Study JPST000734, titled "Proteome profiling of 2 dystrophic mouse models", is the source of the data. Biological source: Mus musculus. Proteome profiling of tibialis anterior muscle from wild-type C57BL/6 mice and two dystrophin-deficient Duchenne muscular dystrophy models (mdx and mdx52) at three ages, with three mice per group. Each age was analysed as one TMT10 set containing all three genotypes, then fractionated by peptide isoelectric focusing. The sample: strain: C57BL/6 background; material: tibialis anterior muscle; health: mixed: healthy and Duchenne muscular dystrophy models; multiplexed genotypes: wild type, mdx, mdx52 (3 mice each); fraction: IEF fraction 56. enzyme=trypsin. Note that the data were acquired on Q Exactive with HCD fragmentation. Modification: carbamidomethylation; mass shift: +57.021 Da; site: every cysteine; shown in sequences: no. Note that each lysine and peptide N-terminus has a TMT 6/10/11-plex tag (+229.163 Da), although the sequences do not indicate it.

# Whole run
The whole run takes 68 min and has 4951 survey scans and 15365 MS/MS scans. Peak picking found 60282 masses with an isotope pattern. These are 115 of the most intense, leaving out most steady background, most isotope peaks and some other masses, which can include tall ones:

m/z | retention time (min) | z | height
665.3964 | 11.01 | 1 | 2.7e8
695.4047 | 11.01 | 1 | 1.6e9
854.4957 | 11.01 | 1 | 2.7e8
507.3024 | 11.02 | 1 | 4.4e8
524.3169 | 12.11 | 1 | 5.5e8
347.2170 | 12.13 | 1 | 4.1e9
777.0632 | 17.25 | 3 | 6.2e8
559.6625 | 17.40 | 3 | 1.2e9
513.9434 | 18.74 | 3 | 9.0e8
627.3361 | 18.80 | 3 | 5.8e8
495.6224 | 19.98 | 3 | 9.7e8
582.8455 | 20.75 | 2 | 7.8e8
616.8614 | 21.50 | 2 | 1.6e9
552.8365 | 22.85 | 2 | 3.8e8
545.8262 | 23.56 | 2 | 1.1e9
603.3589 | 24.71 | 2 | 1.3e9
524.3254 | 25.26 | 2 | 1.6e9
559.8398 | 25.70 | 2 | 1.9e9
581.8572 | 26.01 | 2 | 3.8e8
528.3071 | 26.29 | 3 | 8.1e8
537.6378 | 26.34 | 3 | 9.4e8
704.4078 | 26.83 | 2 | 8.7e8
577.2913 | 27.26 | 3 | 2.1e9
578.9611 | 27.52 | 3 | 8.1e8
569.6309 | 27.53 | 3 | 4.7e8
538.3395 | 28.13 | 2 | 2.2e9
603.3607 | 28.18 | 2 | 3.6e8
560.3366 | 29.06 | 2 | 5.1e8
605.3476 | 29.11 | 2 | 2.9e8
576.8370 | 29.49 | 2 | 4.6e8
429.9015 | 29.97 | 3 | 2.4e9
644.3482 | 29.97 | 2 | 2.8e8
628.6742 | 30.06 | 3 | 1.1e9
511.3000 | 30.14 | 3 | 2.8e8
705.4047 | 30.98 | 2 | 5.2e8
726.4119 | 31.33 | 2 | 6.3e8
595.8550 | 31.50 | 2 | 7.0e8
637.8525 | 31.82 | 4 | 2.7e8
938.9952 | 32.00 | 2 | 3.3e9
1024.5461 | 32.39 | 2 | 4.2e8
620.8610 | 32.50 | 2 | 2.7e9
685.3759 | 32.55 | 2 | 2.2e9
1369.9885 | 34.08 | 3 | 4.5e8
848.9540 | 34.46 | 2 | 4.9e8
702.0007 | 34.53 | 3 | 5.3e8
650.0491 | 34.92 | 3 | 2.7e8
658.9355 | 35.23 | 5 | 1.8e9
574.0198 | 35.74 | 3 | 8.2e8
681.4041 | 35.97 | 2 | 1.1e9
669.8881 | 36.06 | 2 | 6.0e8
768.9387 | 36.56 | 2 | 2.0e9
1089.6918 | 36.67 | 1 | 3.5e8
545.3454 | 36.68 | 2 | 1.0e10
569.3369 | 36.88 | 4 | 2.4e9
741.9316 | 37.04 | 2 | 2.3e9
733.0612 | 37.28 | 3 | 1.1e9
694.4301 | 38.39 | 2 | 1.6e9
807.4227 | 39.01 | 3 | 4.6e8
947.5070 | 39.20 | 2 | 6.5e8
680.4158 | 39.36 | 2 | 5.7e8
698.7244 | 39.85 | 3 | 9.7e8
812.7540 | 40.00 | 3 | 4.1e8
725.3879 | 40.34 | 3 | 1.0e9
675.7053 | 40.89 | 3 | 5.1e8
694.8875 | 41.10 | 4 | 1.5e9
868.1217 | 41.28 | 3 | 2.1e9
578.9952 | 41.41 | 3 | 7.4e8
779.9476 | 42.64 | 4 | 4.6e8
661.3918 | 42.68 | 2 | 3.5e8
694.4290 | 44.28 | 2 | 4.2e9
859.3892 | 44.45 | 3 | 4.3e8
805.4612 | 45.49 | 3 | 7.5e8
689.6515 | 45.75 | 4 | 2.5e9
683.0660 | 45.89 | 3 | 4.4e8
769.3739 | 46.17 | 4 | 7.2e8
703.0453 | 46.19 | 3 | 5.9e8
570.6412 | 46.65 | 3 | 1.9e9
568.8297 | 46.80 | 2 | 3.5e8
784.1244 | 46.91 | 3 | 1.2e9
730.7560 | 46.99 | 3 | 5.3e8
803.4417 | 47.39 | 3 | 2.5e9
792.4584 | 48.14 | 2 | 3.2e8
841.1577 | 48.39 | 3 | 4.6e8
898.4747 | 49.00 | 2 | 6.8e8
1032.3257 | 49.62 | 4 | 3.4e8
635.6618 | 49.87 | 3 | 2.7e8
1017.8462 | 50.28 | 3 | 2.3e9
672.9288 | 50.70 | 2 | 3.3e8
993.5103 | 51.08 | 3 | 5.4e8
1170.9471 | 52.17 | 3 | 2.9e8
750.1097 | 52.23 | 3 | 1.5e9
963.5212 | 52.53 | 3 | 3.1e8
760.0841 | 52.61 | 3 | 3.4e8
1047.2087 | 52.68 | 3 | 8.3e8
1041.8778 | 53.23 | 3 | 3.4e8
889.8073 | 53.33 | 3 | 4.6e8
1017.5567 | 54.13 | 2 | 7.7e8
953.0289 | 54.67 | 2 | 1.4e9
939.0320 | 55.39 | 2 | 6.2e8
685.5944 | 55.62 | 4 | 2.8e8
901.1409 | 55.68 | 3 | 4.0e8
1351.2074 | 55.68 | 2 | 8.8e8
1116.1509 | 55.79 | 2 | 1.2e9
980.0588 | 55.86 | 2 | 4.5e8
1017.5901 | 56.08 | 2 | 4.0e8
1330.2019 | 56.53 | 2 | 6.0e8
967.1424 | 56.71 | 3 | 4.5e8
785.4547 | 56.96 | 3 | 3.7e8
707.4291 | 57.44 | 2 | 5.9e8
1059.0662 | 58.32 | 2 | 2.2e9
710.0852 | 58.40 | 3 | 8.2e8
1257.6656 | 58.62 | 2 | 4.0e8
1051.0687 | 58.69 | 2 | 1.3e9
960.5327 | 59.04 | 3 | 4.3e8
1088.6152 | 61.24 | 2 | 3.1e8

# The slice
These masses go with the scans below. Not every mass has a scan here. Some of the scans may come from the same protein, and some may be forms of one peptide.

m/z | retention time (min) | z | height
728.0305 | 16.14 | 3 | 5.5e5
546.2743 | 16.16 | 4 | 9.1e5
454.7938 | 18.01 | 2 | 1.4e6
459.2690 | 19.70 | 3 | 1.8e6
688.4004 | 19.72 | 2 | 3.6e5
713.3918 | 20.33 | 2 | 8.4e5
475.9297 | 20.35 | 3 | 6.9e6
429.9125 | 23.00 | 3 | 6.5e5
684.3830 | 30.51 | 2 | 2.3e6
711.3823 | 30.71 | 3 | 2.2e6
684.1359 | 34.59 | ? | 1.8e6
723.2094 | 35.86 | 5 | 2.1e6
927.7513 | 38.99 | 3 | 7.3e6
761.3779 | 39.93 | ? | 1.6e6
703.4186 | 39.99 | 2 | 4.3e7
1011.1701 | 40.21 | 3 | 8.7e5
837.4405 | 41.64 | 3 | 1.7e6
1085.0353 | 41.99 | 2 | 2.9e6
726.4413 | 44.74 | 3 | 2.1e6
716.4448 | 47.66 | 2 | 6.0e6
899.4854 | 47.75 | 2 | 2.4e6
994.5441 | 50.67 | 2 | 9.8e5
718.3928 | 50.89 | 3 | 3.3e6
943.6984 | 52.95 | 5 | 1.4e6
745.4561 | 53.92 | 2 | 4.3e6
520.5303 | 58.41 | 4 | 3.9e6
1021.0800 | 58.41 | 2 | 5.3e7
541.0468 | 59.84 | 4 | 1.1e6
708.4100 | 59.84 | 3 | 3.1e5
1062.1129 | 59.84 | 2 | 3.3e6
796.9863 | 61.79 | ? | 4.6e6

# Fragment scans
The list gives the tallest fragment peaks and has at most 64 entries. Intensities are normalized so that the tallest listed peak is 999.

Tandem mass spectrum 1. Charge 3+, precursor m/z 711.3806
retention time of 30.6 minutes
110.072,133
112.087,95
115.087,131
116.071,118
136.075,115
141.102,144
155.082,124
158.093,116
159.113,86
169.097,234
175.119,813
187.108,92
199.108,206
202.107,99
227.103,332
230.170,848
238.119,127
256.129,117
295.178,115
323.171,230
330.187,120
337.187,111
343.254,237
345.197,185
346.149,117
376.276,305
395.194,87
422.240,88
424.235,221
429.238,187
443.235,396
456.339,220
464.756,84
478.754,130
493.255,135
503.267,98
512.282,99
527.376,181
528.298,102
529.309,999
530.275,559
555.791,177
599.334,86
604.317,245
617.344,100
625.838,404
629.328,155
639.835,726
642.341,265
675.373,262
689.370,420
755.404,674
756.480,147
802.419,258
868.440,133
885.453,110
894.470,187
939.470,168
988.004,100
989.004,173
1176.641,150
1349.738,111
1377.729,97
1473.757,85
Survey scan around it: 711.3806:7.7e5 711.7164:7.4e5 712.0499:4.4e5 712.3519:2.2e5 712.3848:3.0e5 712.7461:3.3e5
Assignment: N[Deamidated]SARPEAPGPAVPEPASVR (very strong, 99%)
Labelled peaks:
112.087 → imm(R-NH3)
141.102 → internal-AP-CO
155.082 → internal-PG
158.093 → y1-NH3
159.113 → internal-SV-CO
169.097 → internal-AP
175.119 → y1
187.108 → internal-SV
199.108 → internal-PE-CO
227.103 → internal-PE
230.170 → tag ion
238.119 → internal-PAS-H2O
256.129 → internal-PAS
323.171 → internal-APGP
330.187 → b4++
345.197 → b1
395.194 → internal-PEAP
422.240 → internal-PGPAV
443.235 → b6++
478.754 → b7++
503.267 → b3
512.282 → y5-NH3
529.309 → y5
555.791 → b9++
604.317 → b10++
639.835 → b11++
642.341 → b4-NH3
689.370 → b12++
755.404 → y7
802.419 → b14++
868.440 → b6-NH3
894.470 → y18++
939.470 → b7-NH3
1176.641 → y12
1349.738 → a12
1377.729 → b12
1473.757 → y15

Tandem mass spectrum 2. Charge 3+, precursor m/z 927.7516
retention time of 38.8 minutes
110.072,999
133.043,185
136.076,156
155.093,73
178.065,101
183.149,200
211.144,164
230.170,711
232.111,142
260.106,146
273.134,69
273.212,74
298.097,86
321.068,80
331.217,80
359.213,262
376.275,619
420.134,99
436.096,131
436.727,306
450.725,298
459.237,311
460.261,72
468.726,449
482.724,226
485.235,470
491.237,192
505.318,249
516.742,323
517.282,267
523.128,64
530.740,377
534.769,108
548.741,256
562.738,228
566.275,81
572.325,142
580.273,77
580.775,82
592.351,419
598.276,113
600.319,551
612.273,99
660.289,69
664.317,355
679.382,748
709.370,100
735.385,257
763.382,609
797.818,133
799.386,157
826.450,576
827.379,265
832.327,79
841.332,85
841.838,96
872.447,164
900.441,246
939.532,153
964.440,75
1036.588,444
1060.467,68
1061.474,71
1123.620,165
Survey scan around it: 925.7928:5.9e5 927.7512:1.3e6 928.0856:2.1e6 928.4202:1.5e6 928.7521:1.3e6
Assignment: ETGM[Oxidation]YHCVCCDSPLFSSEK (very strong, 99%)
Labelled peaks:
110.072 → imm(H)
133.043 → imm(C(cam))
136.076 → imm(Y)
183.149 → internal-PL-CO
211.144 → internal-PL
230.170 → tag ion
232.111 → internal-CV-CO
260.106 → internal-CV
298.097 → internal-HC
321.068 → internal-CC
331.217 → a1
359.213 → b1
376.275 → y1
420.134 → internal-CVC
436.096 → internal-CCD
460.261 → b2
482.724 → b6++
505.318 → y2
517.282 → b3
523.128 → internal-CCDS
562.738 → b7++
592.351 → y3
600.319 → b4-CH4SO
612.273 → b8++
664.317 → b4
679.382 → y4
763.382 → b5-CH4SO
799.386 → a5
826.450 → y5
827.379 → b5
900.441 → b6-CH4SO
939.532 → y6
964.440 → b6
1036.588 → y7
1060.467 → b7-CH4SO
1061.474 → b7-CH4SO M+1
1123.620 → y8

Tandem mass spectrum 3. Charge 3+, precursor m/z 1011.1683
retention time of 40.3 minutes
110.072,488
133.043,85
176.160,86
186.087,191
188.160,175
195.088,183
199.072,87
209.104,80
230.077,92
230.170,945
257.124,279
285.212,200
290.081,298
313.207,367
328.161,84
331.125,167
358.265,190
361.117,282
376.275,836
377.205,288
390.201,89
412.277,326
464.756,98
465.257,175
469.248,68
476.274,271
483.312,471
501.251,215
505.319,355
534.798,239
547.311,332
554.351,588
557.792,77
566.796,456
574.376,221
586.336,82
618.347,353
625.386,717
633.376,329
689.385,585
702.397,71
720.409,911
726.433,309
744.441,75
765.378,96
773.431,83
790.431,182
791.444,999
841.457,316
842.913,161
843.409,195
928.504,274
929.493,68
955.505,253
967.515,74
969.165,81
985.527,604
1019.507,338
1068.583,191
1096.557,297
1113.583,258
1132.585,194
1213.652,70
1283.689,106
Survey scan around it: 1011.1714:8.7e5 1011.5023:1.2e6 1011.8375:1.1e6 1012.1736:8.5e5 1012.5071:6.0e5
Assignment: M[Oxidation]VAAATN[Deamidated]NLCEAANAAVQGHASQEK (weak, 55%) or M[Oxidation]VAAATNN[Deamidated]LCEAANAAVQGHASQEK (weak, 45%)
The peaks do not settle the modification site.
Labelled peaks, taking the likeliest candidate:
110.072 → imm(H)
133.043 → imm(C(cam))
186.087 → internal-AN
195.088 → internal-GH
209.104 → internal-HA
230.077 → internal-N[Deamidated]N
230.170 → tag ion
257.124 → internal-AAN
290.081 → internal-CE
328.161 → internal-AANA
331.125 → internal-TN[Deamidated]N
358.265 → y1-H2O
361.117 → internal-CEA
376.275 → y1
377.205 → b1
412.277 → b2-CH4SO
464.756 → y6++
476.274 → b2
483.312 → b3-CH4SO
505.319 → y2
547.311 → b3
554.351 → b4-CH4SO
618.347 → b4
625.386 → b5-CH4SO
633.376 → y3
689.385 → b5
702.397 → y4-H2O
720.409 → y4
726.433 → b6-CH4SO
773.431 → y5-H2O
790.431 → b6
791.444 → y5
841.457 → b7-CH4SO
928.504 → y6
955.505 → b8-CH4SO
967.515 → y7-H2O
985.527 → y7
1019.507 → b8
1068.583 → b9-CH4SO
1096.557 → y8-NH3
1113.583 → y8
1132.585 → b9
1283.689 → y10

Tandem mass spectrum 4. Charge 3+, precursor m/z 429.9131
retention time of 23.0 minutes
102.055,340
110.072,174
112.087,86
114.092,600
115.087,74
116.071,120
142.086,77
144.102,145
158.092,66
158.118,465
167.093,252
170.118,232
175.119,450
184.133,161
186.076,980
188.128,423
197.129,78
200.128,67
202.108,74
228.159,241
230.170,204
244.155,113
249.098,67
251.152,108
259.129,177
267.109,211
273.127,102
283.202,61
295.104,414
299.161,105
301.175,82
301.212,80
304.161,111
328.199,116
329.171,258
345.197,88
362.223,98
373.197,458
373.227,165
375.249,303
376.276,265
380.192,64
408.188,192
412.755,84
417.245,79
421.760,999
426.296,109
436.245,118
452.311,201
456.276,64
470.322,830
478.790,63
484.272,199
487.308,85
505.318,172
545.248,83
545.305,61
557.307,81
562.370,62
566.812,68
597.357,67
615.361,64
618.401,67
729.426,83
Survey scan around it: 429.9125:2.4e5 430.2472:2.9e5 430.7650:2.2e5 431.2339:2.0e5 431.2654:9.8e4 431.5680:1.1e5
Assignment: DRLEQLER (strong, 90%)
Labelled peaks:
102.055 → imm(E)
112.087 → imm(R-NH3)
158.092 → y1-NH3
175.119 → y1
230.170 → tag ion
251.152 → b2++
304.161 → y2
345.197 → b1
417.245 → y3
436.245 → b5++
484.272 → b2-NH3
545.305 → y4
557.307 → b7++
597.357 → b3-NH3

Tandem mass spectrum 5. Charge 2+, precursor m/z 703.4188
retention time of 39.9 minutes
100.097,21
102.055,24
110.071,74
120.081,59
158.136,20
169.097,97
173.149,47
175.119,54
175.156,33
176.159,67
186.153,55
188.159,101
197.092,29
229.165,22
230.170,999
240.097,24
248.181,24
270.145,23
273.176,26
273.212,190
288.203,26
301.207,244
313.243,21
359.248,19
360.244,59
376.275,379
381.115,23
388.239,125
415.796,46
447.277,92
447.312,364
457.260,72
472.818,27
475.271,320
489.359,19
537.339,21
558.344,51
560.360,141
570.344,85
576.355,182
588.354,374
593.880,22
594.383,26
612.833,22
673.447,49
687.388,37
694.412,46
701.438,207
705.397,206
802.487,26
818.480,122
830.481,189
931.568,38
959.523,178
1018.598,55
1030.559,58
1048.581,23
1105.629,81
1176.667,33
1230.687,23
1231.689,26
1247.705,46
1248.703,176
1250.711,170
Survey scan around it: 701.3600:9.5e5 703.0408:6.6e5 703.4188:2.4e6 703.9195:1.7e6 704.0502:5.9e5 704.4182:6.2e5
Assignment: ASSLIEEAK (very strong, 99%)
Labelled peaks:
102.055 → imm(E)
230.170 → tag ion
273.212 → a1
301.207 → b1
359.248 → y1-NH3
360.244 → a2
376.275 → y1
388.239 → b2
447.277 → a3
447.312 → y2
457.260 → b3-H2O
475.271 → b3
558.344 → y3-H2O
560.360 → a4
570.344 → b4-H2O
576.355 → y3
588.354 → b4
673.447 → a5
687.388 → y4-H2O
694.412 → precursor-H2O++
701.438 → b5
705.397 → y4
802.487 → a6
818.480 → y5
830.481 → b6
931.568 → y6
959.523 → b7
1018.598 → y7
1030.559 → b8
1105.629 → y8

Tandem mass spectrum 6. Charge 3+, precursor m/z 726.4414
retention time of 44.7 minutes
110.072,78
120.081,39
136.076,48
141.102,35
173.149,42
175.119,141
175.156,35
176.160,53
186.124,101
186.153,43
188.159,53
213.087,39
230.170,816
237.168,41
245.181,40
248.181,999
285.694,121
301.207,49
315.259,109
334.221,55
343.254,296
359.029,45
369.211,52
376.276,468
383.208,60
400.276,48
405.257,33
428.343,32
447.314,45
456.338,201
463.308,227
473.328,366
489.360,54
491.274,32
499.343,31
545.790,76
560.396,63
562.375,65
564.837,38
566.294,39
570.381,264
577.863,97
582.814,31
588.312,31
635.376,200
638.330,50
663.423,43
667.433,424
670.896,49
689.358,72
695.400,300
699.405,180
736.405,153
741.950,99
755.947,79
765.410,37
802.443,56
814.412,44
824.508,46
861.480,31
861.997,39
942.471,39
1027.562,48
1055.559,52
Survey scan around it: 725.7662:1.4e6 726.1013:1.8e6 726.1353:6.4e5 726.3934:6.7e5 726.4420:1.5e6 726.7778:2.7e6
Assignment: LLPEKDDAGLPPPK (very strong, 99%)
Labelled peaks:
230.170 → tag ion
237.168 → y2++
285.694 → y3++
315.259 → a1
334.221 → y4++
343.254 → b1
376.276 → y1
428.343 → a2
456.338 → b2
473.328 → y2
570.381 → y3
577.863 → b6++
635.376 → b7++
667.433 → y4
670.896 → b8++
699.405 → b9++
755.947 → b10++
814.412 → internal-PEKDD

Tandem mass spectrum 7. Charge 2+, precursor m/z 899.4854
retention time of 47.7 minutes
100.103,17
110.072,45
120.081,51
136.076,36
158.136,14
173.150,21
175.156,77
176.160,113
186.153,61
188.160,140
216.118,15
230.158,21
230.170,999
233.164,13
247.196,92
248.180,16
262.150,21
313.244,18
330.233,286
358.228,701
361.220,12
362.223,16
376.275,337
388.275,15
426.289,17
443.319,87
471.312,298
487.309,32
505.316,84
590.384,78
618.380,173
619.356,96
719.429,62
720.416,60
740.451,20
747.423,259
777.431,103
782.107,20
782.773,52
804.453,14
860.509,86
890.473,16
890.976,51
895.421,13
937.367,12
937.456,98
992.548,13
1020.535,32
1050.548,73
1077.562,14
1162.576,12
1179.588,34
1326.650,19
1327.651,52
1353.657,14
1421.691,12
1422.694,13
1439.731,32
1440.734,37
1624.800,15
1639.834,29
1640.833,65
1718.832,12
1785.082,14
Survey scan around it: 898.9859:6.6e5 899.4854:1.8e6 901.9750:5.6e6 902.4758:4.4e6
Assignment: QLFELCGTNEK at M+1 (very strong, 99%)
Labelled peaks:
120.081 → imm(F)
230.170 → tag ion
330.233 → a1
358.228 → b1
376.275 → y1
443.319 → a2
471.312 → b2
487.309 → y2-H2O
505.316 → y2
590.384 → a3
618.380 → b3
619.356 → y3
719.429 → a4
720.416 → y4
747.423 → b4
777.431 → y5
860.509 → b5
890.473 → precursor-NH3++
890.976 → precursor-NH3++ M+1
937.456 → y6
992.548 → a6
1020.535 → b6
1050.548 → y7
1077.562 → b7
1162.576 → y8-NH3
1179.588 → y8
1326.650 → y9
1327.651 → y9 M+1
1421.691 → b10
1422.694 → y10-NH3
1439.731 → y10
1440.734 → y10 M+1

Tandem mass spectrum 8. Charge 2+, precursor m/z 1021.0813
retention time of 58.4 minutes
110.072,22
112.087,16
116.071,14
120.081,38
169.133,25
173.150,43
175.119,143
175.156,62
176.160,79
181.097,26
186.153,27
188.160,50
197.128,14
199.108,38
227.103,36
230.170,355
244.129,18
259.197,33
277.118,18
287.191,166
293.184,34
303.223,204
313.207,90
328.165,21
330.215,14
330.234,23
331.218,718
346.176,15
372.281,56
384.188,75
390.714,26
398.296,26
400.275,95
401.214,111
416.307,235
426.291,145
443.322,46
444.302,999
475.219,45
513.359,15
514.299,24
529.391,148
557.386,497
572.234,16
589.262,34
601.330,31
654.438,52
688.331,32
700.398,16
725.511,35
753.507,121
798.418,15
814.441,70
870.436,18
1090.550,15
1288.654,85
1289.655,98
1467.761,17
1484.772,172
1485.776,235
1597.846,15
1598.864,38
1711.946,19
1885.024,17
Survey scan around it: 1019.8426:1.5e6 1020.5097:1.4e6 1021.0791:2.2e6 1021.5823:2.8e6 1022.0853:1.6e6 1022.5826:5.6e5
Assignment: TLLPVPTFENVSIPER (very strong, 99%)
Labelled peaks:
112.087 → imm(R-NH3)
120.081 → imm(F)
169.133 → internal-PV-CO
175.119 → y1
181.097 → internal-PT-H2O
197.128 → internal-PV
199.108 → internal-PT
227.103 → internal-PE
230.170 → tag ion
277.118 → internal-FE
303.223 → a1
328.165 → internal-PTF-H2O
331.218 → b1
346.176 → internal-PTF
384.188 → y3-NH3
401.214 → y3
416.307 → a2
426.291 → b2-H2O
444.302 → b2
475.219 → internal-PTFE
514.299 → y4
529.391 → a3
557.386 → b3
589.262 → internal-PTFEN
601.330 → y5
654.438 → b4
688.331 → internal-PTFENV
700.398 → y6
725.511 → a5
753.507 → b5
814.441 → y7
1090.550 → y9
1288.654 → y11
1289.655 → y11 M+1
1484.772 → y13
1485.776 → y13 M+1
1597.846 → y14

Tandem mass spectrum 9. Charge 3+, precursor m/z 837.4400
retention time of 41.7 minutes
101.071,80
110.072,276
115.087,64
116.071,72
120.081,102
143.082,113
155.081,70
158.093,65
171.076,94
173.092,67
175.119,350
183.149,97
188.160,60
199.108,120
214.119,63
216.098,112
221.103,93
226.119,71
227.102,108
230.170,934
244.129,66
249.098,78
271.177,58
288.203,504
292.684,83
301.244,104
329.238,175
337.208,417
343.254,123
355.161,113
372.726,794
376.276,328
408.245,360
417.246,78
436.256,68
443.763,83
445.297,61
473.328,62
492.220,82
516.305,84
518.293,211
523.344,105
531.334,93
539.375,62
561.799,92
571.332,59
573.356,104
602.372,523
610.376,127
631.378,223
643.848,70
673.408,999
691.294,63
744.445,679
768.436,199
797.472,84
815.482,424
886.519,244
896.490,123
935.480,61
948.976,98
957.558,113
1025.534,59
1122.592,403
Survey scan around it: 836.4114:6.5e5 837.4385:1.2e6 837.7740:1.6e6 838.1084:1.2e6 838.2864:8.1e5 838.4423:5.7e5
Assignment: VTTAAAAAATSQDPEQHLTELR (very strong, 99%)
Labelled peaks:
101.071 → imm(Q)
110.072 → imm(H)
115.087 → internal-AA-CO
143.082 → internal-AA
155.081 → internal-TA-H2O
158.093 → y1-NH3
173.092 → internal-TA
175.119 → y1
199.108 → internal-PE-CO
214.119 → internal-AAA
216.098 → internal-SQ
226.119 → internal-TAA-H2O
227.102 → internal-PE
230.170 → tag ion
244.129 → internal-TAA
271.177 → y2-NH3
288.203 → y2
301.244 → a1
329.238 → b1
355.161 → internal-PEQ
417.246 → y3
492.220 → internal-PEQH
518.293 → y4
531.334 → b3
561.799 → y9++
602.372 → b4
631.378 → y5
673.408 → b5
744.445 → b6
768.436 → y6
797.472 → b7-H2O
815.482 → b7
886.519 → b8
896.490 → y7
957.558 → b9
1025.534 → y8
1122.592 → y9

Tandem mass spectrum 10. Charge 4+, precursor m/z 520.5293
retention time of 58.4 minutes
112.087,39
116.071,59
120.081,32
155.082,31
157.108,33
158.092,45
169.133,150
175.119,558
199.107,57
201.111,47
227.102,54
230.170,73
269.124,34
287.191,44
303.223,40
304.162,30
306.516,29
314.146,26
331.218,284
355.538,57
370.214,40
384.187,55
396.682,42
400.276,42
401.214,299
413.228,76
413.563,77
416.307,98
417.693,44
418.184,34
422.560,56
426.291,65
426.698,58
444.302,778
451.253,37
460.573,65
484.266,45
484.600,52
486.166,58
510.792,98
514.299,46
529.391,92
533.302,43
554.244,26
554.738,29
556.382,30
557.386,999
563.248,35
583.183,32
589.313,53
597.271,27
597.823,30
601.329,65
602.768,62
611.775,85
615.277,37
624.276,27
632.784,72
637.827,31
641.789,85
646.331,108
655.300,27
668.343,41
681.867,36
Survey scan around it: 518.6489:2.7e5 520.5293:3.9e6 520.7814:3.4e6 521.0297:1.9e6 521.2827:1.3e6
Compared with scan 8, the neutral mass is about 37.94 Da heavier. Recurring here: that scan's b1, b2, b3, y1, y3, y4 and y5.
Assignment: TLLPVPTFENVSIPER plus a calcium ion in place of two protons (+37.947 Da), site not determined (strong, 90%)
Labelled peaks:
112.087 → imm(R-NH3)
120.081 → imm(F)
157.108 → y1-H2O
158.092 → y1-NH3
175.119 → y1
199.107 → internal-PT
201.111 → y3++
227.102 → internal-PE
230.170 → tag ion
303.223 → a1
304.162 → y2
331.218 → b1
384.187 → y3-NH3
401.214 → y3
416.307 → a2
426.291 → b2-H2O
444.302 → b2
514.299 → y4
529.391 → a3
557.386 → b3
601.329 → y5
615.277 → y10++

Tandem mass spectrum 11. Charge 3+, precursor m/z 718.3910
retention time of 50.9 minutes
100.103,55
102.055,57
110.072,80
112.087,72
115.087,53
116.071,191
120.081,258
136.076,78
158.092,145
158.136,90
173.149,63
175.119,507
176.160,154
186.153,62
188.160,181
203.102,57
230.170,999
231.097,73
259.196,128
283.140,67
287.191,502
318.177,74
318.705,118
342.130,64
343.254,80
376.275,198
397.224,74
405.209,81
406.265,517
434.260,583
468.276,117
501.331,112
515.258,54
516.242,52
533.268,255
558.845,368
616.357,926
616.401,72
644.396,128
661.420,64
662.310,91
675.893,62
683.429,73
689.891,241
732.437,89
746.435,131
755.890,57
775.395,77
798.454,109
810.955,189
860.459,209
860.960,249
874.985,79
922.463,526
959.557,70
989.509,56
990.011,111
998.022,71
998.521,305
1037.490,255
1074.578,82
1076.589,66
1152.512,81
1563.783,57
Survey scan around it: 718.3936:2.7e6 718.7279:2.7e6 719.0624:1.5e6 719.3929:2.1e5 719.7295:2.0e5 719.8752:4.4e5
Assignment: GFPIKDDFLEQSE[Methyl]R (strong, 90%)
Labelled peaks:
102.055 → imm(E)
112.087 → imm(R-NH3)
120.081 → imm(F)
158.092 → y1-NH3
175.119 → y1
203.102 → internal-SE[Methyl]-CO
230.170 → tag ion
231.097 → internal-SE[Methyl]
259.196 → a1
287.191 → b1
318.177 → y2
405.209 → y3
406.265 → a2
434.260 → b2
501.331 → b5++
515.258 → y4-H2O
516.242 → y4-NH3
533.268 → y4
558.845 → b6++
616.357 → b7++
616.401 → a4
644.396 → b4
662.310 → y5
683.429 → internal-PIKD
689.891 → b8++
746.435 → b9++
775.395 → y6
798.454 → internal-PIKDD
810.955 → b10++
860.459 → y12++
860.960 → y12++ M+1
874.985 → b11++
922.463 → y7
1037.490 → y8
1152.512 → y9

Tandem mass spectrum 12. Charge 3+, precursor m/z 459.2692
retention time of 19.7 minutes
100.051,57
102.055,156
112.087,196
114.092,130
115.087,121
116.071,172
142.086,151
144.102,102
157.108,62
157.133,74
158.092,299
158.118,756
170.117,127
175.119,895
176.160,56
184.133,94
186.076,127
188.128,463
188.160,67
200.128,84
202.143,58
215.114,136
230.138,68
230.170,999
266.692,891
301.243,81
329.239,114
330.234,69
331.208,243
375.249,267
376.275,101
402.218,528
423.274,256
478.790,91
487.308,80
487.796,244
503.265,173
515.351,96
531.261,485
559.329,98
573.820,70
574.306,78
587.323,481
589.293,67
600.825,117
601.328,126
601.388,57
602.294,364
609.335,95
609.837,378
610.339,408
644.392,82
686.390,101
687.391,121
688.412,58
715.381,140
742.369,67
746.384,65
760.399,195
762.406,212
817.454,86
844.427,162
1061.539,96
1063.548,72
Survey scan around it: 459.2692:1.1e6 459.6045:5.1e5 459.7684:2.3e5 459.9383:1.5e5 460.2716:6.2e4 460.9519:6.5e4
Assignment: GDEALEKR (very strong, 99%)
Labelled peaks:
102.055 → imm(E)
112.087 → imm(R-NH3)
157.108 → y1-H2O
158.092 → y1-NH3
175.119 → y1
230.170 → tag ion
266.692 → y2++
402.218 → b2
423.274 → y5++
478.790 → y6-H2O++
487.796 → y6++
503.265 → a3
515.351 → y2-NH3
531.261 → b3
574.306 → a4
602.294 → b4
644.392 → y3-NH3
687.391 → a5
715.381 → b5
844.427 → b6

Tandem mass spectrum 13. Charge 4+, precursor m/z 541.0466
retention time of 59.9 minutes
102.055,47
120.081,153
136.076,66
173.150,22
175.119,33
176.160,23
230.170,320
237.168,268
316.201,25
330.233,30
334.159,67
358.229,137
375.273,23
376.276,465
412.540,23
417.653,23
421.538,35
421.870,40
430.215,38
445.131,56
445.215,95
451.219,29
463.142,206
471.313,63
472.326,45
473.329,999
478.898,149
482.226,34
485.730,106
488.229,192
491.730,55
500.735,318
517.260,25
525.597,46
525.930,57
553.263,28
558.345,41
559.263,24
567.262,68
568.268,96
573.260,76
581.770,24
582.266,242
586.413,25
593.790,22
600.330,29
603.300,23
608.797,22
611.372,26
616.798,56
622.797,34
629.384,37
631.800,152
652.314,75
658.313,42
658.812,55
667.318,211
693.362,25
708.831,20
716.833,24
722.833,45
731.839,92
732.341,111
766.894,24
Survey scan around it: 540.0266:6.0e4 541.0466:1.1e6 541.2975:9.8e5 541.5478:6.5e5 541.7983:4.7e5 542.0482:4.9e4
Assignment: QLSAFGEYVAEILPK and a calcium ion in place of two protons (+37.947 Da), position not fixed by the fragments (strong, 90%)
Labelled peaks:
102.055 → imm(E)
120.081 → imm(F)
136.076 → imm(Y)
230.170 → tag ion
237.168 → y2++
330.233 → a1
358.229 → b1
376.276 → y1
471.313 → b2
473.329 → y2
558.345 → b3
586.413 → y3
611.372 → b4-H2O
629.384 → b4
693.362 → y10++
766.894 → y11++

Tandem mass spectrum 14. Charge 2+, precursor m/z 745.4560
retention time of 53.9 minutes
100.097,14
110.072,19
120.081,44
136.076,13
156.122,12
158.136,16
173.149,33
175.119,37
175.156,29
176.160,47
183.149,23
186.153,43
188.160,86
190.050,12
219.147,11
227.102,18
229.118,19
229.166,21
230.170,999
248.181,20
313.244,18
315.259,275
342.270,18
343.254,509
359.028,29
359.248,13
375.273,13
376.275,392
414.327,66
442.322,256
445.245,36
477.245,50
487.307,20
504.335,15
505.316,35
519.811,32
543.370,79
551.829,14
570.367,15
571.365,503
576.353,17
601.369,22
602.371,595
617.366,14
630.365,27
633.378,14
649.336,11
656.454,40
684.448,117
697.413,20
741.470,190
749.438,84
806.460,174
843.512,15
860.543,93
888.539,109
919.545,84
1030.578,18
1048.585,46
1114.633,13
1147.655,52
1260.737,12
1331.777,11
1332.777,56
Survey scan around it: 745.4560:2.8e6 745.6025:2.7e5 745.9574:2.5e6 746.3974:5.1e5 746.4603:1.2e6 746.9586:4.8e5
Assignment: LVEIGFPEK (very strong, 99%)
Labelled peaks:
120.081 → imm(F)
227.102 → internal-PE
229.118 → internal-VE
230.170 → tag ion
315.259 → a1
343.254 → b1
359.248 → y1-NH3
376.275 → y1
414.327 → a2
442.322 → b2
487.307 → y2-H2O
505.316 → y2
543.370 → a3
571.365 → b3
602.371 → y3
656.454 → a4
684.448 → b4
741.470 → b5
749.438 → y4
806.460 → y5
860.543 → a6
888.539 → b6
919.545 → y6
1030.578 → y7-H2O
1048.585 → y7
1114.633 → b8
1147.655 → y8

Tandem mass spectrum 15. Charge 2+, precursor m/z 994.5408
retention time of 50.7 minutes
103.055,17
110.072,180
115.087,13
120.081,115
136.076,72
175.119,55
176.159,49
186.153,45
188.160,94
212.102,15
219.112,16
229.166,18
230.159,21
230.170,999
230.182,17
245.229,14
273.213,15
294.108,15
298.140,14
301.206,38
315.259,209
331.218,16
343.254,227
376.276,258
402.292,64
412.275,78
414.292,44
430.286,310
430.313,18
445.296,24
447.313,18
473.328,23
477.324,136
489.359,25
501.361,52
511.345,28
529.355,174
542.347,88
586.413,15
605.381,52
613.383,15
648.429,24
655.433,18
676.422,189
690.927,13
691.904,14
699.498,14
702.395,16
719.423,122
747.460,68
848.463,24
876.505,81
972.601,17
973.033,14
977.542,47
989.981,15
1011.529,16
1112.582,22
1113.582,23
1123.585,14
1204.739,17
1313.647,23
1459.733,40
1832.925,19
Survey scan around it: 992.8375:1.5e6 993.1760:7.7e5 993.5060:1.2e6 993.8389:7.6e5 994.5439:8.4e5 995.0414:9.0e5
Assignment: LSVFAETYENQTK (very strong, 99%)
Labelled peaks:
120.081 → imm(F)
136.076 → imm(Y)
219.112 → internal-FA
230.170 → tag ion
315.259 → a1
343.254 → b1
376.276 → y1
402.292 → a2
412.275 → b2-H2O
430.286 → b2
477.324 → y2
501.361 → a3
511.345 → b3-H2O
529.355 → b3
605.381 → y3
648.429 → a4
676.422 → b4
702.395 → y4-NH3
719.423 → y4
747.460 → b5
848.463 → y5
876.505 → b6
977.542 → b7
1011.529 → y6
1112.582 → y7
1113.582 → y7 M+1
1459.733 → y10

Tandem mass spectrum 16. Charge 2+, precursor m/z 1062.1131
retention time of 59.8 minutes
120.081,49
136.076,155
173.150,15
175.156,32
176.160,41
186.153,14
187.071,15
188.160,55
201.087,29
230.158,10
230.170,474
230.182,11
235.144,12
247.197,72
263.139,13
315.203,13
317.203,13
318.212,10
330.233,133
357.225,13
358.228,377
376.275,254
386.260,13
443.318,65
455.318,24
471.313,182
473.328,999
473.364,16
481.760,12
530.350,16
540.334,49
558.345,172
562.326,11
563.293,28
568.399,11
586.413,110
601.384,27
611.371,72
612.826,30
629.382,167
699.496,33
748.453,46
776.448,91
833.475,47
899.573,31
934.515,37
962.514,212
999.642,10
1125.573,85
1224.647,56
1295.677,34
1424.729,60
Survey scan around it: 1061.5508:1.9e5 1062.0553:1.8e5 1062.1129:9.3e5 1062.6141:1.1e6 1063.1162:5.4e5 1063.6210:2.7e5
Against scan 13, this peptide measures about 37.95 Da lighter. Recurring here: that scan's b1, b2, b3, b4, y1, y2 and y3.
Assignment: QLSAFGEYVAEILPK (very strong, 99%)
Labelled peaks:
120.081 → imm(F)
136.076 → imm(Y)
187.071 → internal-GE
201.087 → internal-AE
230.170 → tag ion
235.144 → internal-YV-CO
263.139 → internal-YV
330.233 → a1
358.228 → b1
376.275 → y1
443.318 → a2
455.318 → y2-H2O
471.313 → b2
473.328 → y2
530.350 → a3
540.334 → b3-H2O
558.345 → b3
568.399 → y3-H2O
586.413 → y3
601.384 → a4
611.371 → b4-H2O
629.382 → b4
699.496 → y4
748.453 → a5
776.448 → b5
833.475 → b6
899.573 → y6
934.515 → a7
962.514 → b7
1125.573 → b8
1224.647 → b9
1295.677 → b10
1424.729 → b11

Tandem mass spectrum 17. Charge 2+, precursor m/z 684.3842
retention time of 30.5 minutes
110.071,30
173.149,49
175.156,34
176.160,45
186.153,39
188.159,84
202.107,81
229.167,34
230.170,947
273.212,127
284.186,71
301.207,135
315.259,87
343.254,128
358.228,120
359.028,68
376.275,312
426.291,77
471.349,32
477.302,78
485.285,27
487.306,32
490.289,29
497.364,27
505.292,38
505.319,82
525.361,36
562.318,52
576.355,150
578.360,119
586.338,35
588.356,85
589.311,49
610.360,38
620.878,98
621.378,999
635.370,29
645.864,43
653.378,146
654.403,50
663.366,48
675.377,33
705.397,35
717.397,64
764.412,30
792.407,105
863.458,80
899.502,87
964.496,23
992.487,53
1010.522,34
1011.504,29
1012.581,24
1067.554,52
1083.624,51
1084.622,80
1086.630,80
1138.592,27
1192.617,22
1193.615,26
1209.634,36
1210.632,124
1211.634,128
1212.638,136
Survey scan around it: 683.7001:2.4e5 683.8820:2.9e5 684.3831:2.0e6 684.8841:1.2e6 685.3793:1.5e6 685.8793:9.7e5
Assignment: AGFGTEAEK (very strong, 99%)
Labelled peaks:
230.170 → tag ion
273.212 → a1
301.207 → b1
358.228 → b2
376.275 → y1
477.302 → a3
487.306 → y2-H2O
505.292 → b3
505.319 → y2
562.318 → b4
576.355 → y3
635.370 → a5
663.366 → b5
675.377 → precursor-H2O++
705.397 → y4
764.412 → a6
792.407 → b6
964.496 → a8
992.487 → b8
1067.554 → y8

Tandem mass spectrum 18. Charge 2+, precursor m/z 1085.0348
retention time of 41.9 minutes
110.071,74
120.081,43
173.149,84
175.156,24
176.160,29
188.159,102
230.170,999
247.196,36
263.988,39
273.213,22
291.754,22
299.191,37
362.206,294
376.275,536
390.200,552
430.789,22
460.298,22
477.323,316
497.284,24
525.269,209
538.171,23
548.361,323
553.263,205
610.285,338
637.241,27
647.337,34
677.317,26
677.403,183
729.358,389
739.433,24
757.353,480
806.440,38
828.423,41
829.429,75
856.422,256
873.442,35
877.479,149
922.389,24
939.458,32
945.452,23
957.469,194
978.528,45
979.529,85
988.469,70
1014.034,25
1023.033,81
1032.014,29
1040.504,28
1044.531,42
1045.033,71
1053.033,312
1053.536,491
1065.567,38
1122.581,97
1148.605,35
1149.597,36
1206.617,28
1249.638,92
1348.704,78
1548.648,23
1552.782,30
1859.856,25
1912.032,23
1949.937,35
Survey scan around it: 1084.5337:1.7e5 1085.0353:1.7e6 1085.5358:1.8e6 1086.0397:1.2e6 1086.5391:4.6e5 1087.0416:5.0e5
Assignment: CYGFVTM[Oxidation]STAEEATK (very strong, 99%)
Labelled peaks:
120.081 → imm(F)
230.170 → tag ion
362.206 → a1
376.275 → y1
390.200 → b1
460.298 → y2-NH3
477.323 → y2
525.269 → a2
548.361 → y3
553.263 → b2
610.285 → b3
677.403 → y4
729.358 → a4
757.353 → b4
806.440 → y5
828.423 → a5
856.422 → b5
877.479 → y6
939.458 → b6-H2O
957.469 → b6
978.528 → y7
1040.504 → b7-CH4SO
1053.033 → precursor-CH4SO++
1053.536 → precursor-CH4SO++ M+1
1065.567 → y8
1148.605 → y9-CH4SO
1249.638 → y10-CH4SO

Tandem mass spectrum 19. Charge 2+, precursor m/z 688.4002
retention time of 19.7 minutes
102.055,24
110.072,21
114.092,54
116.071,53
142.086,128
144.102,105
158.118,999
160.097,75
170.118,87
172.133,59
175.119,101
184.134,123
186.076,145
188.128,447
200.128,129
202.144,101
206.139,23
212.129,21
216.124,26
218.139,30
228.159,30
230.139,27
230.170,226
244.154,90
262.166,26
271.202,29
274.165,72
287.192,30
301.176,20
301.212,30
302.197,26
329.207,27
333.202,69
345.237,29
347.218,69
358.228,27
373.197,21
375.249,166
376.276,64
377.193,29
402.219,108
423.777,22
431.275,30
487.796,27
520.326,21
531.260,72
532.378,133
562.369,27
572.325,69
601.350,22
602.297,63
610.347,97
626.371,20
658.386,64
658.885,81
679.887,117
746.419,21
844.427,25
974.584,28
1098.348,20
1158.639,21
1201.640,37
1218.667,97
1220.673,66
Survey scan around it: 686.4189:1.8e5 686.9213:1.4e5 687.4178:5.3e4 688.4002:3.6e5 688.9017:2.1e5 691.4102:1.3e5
Same neutral mass as scan 12, in a different charge state and at about the same time. Shared peaks include scan 12's b2, b3, b4, b6, y1 and y6++.
Assignment: GDEALEKR (strong, 90%)
Labelled peaks:
102.055 → imm(E)
175.119 → y1
230.170 → tag ion
287.192 → b1
402.219 → b2
487.796 → y6++
531.260 → b3
532.378 → y2
601.350 → b7++
602.297 → b4
679.887 → precursor-NH3++
844.427 → b6
974.584 → y6

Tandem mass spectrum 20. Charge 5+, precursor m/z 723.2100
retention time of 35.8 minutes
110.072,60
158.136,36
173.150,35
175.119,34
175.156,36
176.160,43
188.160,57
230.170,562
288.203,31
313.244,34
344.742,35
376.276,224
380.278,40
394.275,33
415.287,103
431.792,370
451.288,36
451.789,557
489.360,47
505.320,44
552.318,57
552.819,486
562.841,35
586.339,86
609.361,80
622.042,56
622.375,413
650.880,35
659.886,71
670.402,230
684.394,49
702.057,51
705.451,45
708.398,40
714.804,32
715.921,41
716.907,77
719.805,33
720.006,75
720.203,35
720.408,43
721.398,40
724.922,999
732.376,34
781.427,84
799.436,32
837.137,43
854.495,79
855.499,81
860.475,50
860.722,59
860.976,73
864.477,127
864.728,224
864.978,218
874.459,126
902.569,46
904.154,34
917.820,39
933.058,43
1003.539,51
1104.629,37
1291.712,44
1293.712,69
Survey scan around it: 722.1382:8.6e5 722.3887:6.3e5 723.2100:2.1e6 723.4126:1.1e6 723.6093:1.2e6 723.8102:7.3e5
Assignment: TKVDSDITNEADGKPQTFDKEK (very strong, 99%)
Labelled peaks:
230.170 → tag ion
344.742 → b2++
376.276 → y1
394.275 → b3++
415.287 → internal-GK
431.792 → y3++
451.789 → b4++
505.320 → y2
552.819 → b6++
562.841 → y5++
609.361 → b7++
622.375 → y10+++
650.880 → b8-H2O++
659.886 → b8++
684.394 → y12+++
708.398 → b9-NH3++
716.907 → b9++
719.805 → precursor-NH3^5
720.006 → precursor-NH3^5 M+1
720.203 → precursor-NH3^5 M+2
720.408 → precursor-NH3^5 M+3
721.398 → b14+++
781.427 → b10++
874.459 → b12++
902.569 → b4
904.154 → y18+++
933.058 → y10++
1104.629 → b6

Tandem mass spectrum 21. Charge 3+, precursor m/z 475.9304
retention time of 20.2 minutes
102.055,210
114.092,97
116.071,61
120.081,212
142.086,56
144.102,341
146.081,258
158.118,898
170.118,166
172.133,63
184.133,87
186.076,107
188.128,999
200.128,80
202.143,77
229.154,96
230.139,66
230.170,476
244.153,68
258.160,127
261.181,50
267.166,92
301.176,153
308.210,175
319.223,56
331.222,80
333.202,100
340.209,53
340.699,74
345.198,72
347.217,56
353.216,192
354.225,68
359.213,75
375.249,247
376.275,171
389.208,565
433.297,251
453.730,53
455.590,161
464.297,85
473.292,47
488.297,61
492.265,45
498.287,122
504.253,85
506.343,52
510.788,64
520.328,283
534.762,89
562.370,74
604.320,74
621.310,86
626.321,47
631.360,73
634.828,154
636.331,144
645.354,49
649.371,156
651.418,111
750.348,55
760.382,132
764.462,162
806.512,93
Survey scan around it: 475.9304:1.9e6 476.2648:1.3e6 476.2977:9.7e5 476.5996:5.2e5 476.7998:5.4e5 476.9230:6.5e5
Assignment: ERFDESGK (very strong, 99%)
Labelled peaks:
102.055 → imm(E)
120.081 → imm(F)
230.170 → tag ion
258.160 → b2++
331.222 → a1
359.213 → b1
376.275 → y1
389.208 → b4++
433.297 → y2
453.730 → b5++
498.287 → b2-NH3
520.328 → y3
631.360 → y4-H2O
645.354 → b3-NH3
649.371 → y4
760.382 → b4-NH3

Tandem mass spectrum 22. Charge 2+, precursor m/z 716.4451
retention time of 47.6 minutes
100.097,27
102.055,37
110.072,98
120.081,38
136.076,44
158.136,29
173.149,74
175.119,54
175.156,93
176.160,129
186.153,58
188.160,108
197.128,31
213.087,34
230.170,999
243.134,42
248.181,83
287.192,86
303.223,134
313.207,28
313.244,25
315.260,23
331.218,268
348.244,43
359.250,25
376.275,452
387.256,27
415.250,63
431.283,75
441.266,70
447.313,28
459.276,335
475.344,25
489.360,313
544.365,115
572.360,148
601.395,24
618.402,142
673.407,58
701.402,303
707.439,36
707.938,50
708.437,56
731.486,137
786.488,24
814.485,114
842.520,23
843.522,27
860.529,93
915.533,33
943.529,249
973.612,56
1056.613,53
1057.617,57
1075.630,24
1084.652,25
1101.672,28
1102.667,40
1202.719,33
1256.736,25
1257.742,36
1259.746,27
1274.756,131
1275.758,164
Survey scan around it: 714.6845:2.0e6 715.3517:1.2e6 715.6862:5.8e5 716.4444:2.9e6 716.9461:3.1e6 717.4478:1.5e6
Assignment: TQLELELK (very strong, 99%)
Labelled peaks:
102.055 → imm(E)
230.170 → tag ion
243.134 → internal-LE
303.223 → a1
331.218 → b1
359.250 → y1-NH3
376.275 → y1
431.283 → a2
441.266 → b2-H2O
459.276 → b2
489.360 → y2
544.365 → a3
572.360 → b3
618.402 → y3
673.407 → a4
701.402 → b4
707.439 → precursor-H2O++
707.938 → precursor-NH3++
708.437 → precursor-NH3++ M+1
731.486 → y4
786.488 → a5
814.485 → b5
842.520 → y5-H2O
860.529 → y5
915.533 → a6
943.529 → b6
973.612 → y6
1056.613 → b7
1057.617 → b7 M+1
1084.652 → y7-NH3
1101.672 → y7

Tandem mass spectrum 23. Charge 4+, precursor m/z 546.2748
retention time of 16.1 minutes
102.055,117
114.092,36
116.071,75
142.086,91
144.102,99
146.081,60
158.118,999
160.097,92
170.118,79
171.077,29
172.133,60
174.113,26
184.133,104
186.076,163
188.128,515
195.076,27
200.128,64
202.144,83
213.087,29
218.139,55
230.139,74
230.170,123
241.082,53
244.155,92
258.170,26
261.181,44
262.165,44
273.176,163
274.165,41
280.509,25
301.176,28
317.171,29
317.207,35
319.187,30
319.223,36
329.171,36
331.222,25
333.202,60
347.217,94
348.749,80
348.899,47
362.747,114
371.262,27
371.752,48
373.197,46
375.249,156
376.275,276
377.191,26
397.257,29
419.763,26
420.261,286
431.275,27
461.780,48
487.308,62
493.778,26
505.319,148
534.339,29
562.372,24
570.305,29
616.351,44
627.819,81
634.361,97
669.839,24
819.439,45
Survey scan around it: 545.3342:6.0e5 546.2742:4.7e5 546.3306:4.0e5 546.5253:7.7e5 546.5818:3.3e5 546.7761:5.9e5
Assignment: KHN[Deamidated]M[Oxidation]CGDTEEEK (very strong, 98%)
Labelled peaks:
102.055 → imm(E)
230.170 → tag ion
244.155 → y2-H2O++
280.509 → b3+++
362.747 → b2++
373.197 → y4-H2O++
376.275 → y1
420.261 → b3++
487.308 → y2-H2O
493.778 → b4++
505.319 → y2
616.351 → y3-H2O
634.361 → y3

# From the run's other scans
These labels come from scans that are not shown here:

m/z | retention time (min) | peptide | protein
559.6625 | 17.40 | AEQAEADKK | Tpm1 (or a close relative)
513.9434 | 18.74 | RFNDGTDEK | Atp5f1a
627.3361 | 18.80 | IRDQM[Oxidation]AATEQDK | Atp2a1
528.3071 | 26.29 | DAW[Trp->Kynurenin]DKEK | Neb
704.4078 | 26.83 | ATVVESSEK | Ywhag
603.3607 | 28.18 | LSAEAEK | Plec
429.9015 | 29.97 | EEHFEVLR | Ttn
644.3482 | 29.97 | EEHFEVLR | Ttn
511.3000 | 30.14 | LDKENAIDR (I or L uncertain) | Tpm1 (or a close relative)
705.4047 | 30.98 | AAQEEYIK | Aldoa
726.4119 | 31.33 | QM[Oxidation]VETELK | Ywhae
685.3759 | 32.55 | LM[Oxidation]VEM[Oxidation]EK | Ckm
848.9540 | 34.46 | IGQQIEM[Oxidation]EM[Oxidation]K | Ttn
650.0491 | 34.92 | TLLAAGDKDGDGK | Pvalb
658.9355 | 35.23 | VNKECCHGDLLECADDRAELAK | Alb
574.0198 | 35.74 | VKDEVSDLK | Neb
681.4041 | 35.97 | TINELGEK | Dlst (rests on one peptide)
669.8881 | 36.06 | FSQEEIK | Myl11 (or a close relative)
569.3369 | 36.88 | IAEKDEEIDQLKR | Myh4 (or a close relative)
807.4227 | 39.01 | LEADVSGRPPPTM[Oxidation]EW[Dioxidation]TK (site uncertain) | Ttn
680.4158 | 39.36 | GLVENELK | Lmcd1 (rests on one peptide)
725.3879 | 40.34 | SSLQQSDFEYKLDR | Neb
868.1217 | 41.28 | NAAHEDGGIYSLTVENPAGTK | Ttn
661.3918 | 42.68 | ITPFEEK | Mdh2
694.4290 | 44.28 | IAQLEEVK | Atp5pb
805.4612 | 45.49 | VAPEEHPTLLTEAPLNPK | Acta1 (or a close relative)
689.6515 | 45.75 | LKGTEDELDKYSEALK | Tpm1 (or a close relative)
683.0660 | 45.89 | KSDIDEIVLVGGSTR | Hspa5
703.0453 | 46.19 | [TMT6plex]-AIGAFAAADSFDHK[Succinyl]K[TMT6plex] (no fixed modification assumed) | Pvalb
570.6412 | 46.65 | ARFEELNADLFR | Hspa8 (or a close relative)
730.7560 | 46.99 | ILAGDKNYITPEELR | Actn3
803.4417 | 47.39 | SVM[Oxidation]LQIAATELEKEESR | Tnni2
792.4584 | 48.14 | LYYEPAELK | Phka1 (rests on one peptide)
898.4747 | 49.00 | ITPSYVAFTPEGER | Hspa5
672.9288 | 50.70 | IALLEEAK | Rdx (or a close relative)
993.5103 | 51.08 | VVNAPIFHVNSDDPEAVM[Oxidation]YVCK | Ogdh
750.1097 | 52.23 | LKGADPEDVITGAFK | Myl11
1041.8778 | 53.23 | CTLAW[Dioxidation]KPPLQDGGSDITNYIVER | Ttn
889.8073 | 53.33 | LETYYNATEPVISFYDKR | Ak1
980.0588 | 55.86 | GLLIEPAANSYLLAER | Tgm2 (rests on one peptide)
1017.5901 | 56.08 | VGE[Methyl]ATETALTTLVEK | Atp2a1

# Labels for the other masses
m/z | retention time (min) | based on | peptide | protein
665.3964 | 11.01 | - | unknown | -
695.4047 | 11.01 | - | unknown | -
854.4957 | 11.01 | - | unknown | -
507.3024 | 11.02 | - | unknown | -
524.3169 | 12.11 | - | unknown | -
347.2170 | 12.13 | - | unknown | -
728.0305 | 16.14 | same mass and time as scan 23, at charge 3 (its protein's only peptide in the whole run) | KHN[Deamidated]M[Oxidation]CGDTEEEK | Gstm5 (rests on one peptide)
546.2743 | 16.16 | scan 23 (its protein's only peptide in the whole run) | KHN[Deamidated]M[Oxidation]CGDTEEEK | Gstm5 (rests on one peptide)
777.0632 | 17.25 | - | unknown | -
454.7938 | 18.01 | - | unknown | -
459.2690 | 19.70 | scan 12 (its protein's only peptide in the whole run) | GDEALEKR | Psat1 (rests on one peptide)
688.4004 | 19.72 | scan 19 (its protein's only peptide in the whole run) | GDEALEKR | Psat1 (rests on one peptide)
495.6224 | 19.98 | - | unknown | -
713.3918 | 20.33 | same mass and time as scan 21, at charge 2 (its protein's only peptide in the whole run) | ERFDESGK | Tppp3 (or a close relative) (rests on one peptide)
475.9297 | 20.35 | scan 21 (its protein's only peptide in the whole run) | ERFDESGK | Tppp3 (or a close relative) (rests on one peptide)
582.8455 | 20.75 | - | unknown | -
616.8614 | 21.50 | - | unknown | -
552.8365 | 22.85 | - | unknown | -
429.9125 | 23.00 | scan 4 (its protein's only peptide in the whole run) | DRLEQLER | Cdk11b (rests on one peptide)
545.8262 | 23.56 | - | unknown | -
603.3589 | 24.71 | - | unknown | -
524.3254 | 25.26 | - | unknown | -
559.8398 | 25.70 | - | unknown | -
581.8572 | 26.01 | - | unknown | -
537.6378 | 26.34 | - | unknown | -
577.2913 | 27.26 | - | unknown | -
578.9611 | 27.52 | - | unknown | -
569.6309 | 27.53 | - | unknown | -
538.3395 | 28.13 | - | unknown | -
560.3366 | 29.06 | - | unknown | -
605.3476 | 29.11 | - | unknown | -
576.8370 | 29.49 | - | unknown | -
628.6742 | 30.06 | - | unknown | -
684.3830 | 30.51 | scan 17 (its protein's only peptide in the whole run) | AGFGTEAEK | Taok2 (rests on one peptide)
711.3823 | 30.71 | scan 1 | N[Deamidated]SARPEAPGPAVPEPASVR | Synpo2l
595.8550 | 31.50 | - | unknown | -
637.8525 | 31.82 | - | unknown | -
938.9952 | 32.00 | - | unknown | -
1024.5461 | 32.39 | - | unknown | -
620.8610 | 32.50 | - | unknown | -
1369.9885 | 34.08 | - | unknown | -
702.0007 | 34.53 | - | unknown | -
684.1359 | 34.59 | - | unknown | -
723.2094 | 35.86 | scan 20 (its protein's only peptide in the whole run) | TKVDSDITNEADGKPQTFDKEK | Iigp1 (rests on one peptide)
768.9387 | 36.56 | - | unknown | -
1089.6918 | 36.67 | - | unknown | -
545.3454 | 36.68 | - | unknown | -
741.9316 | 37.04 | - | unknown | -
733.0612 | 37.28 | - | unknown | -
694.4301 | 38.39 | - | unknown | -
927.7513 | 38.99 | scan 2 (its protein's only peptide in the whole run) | ETGM[Oxidation]YHCVCCDSPLFSSEK | Msrb2 (rests on one peptide)
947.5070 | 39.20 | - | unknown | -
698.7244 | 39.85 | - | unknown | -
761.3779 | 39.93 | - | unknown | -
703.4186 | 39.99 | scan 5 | ASSLIEEAK | Tln1
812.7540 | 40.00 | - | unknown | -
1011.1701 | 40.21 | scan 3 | M[Oxidation]VAAATN[Deamidated]NLCEAANAAVQGHASQEK (site uncertain) | Tln1
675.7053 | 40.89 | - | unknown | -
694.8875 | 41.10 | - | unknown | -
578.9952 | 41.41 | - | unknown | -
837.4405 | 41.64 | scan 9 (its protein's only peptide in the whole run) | VTTAAAAAATSQDPEQHLTELR | Cops7a (rests on one peptide)
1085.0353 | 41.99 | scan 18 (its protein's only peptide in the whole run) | CYGFVTM[Oxidation]STAEEATK | Safb (rests on one peptide)
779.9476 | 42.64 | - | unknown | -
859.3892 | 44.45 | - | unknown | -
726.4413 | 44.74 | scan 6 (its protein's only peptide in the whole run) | LLPEKDDAGLPPPK | Extl3 (rests on one peptide)
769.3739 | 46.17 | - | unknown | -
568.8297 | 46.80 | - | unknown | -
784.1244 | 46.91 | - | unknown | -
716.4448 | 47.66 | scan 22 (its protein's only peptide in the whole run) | TQLELELK | Rufy3 (or a close relative) (rests on one peptide)
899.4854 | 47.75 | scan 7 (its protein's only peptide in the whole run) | QLFELCGTNEK at M+1 | Rnf213 (rests on one peptide)
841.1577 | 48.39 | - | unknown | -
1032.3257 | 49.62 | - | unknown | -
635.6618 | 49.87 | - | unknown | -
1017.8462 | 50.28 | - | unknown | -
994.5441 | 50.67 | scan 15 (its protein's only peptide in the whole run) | LSVFAETYENQTK | Dysf (rests on one peptide)
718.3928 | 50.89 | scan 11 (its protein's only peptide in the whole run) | GFPIKDDFLEQSE[Methyl]R | Serpinf2 (rests on one peptide)
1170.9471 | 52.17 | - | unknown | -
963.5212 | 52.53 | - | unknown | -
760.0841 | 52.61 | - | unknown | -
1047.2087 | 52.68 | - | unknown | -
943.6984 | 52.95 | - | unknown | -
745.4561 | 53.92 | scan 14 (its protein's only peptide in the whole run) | LVEIGFPEK | Rnf213 (rests on one peptide)
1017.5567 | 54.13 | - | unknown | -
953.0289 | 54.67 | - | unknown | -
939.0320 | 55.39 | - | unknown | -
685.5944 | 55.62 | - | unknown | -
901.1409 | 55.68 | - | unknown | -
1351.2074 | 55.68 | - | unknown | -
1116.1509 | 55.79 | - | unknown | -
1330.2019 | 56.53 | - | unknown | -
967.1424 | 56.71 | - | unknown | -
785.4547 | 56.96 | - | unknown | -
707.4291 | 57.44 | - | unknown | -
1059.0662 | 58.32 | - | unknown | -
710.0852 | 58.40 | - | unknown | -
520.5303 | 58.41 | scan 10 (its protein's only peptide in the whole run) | TLLPVPTFENVSIPER + a calcium ion in place of two protons (+37.947 Da) (site open) | Mrpl16 (rests on one peptide)
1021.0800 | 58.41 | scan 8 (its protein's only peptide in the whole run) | TLLPVPTFENVSIPER | Mrpl16 (rests on one peptide)
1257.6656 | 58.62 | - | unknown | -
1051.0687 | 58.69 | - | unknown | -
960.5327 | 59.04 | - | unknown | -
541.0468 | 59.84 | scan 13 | QLSAFGEYVAEILPK + a calcium ion in place of two protons (+37.947 Da) (site open) | Ndufs3
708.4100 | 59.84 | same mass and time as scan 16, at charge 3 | QLSAFGEYVAEILPK | Ndufs3
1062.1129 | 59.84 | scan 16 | QLSAFGEYVAEILPK | Ndufs3
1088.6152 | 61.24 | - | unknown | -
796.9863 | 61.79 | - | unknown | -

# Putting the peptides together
- Scans 3 and 5: 2 peptides of Talin-1 (Tln1, P26039). These scans cover residues 1162-1170 and 2399-2423 of its 2541 residues.
- Scans 7 and 14: 2 peptides of E3 ubiquitin-protein ligase RNF213 (Rnf213, E9Q555). These scans cover residues 915-923 and 1036-1046 of its 5148 residues.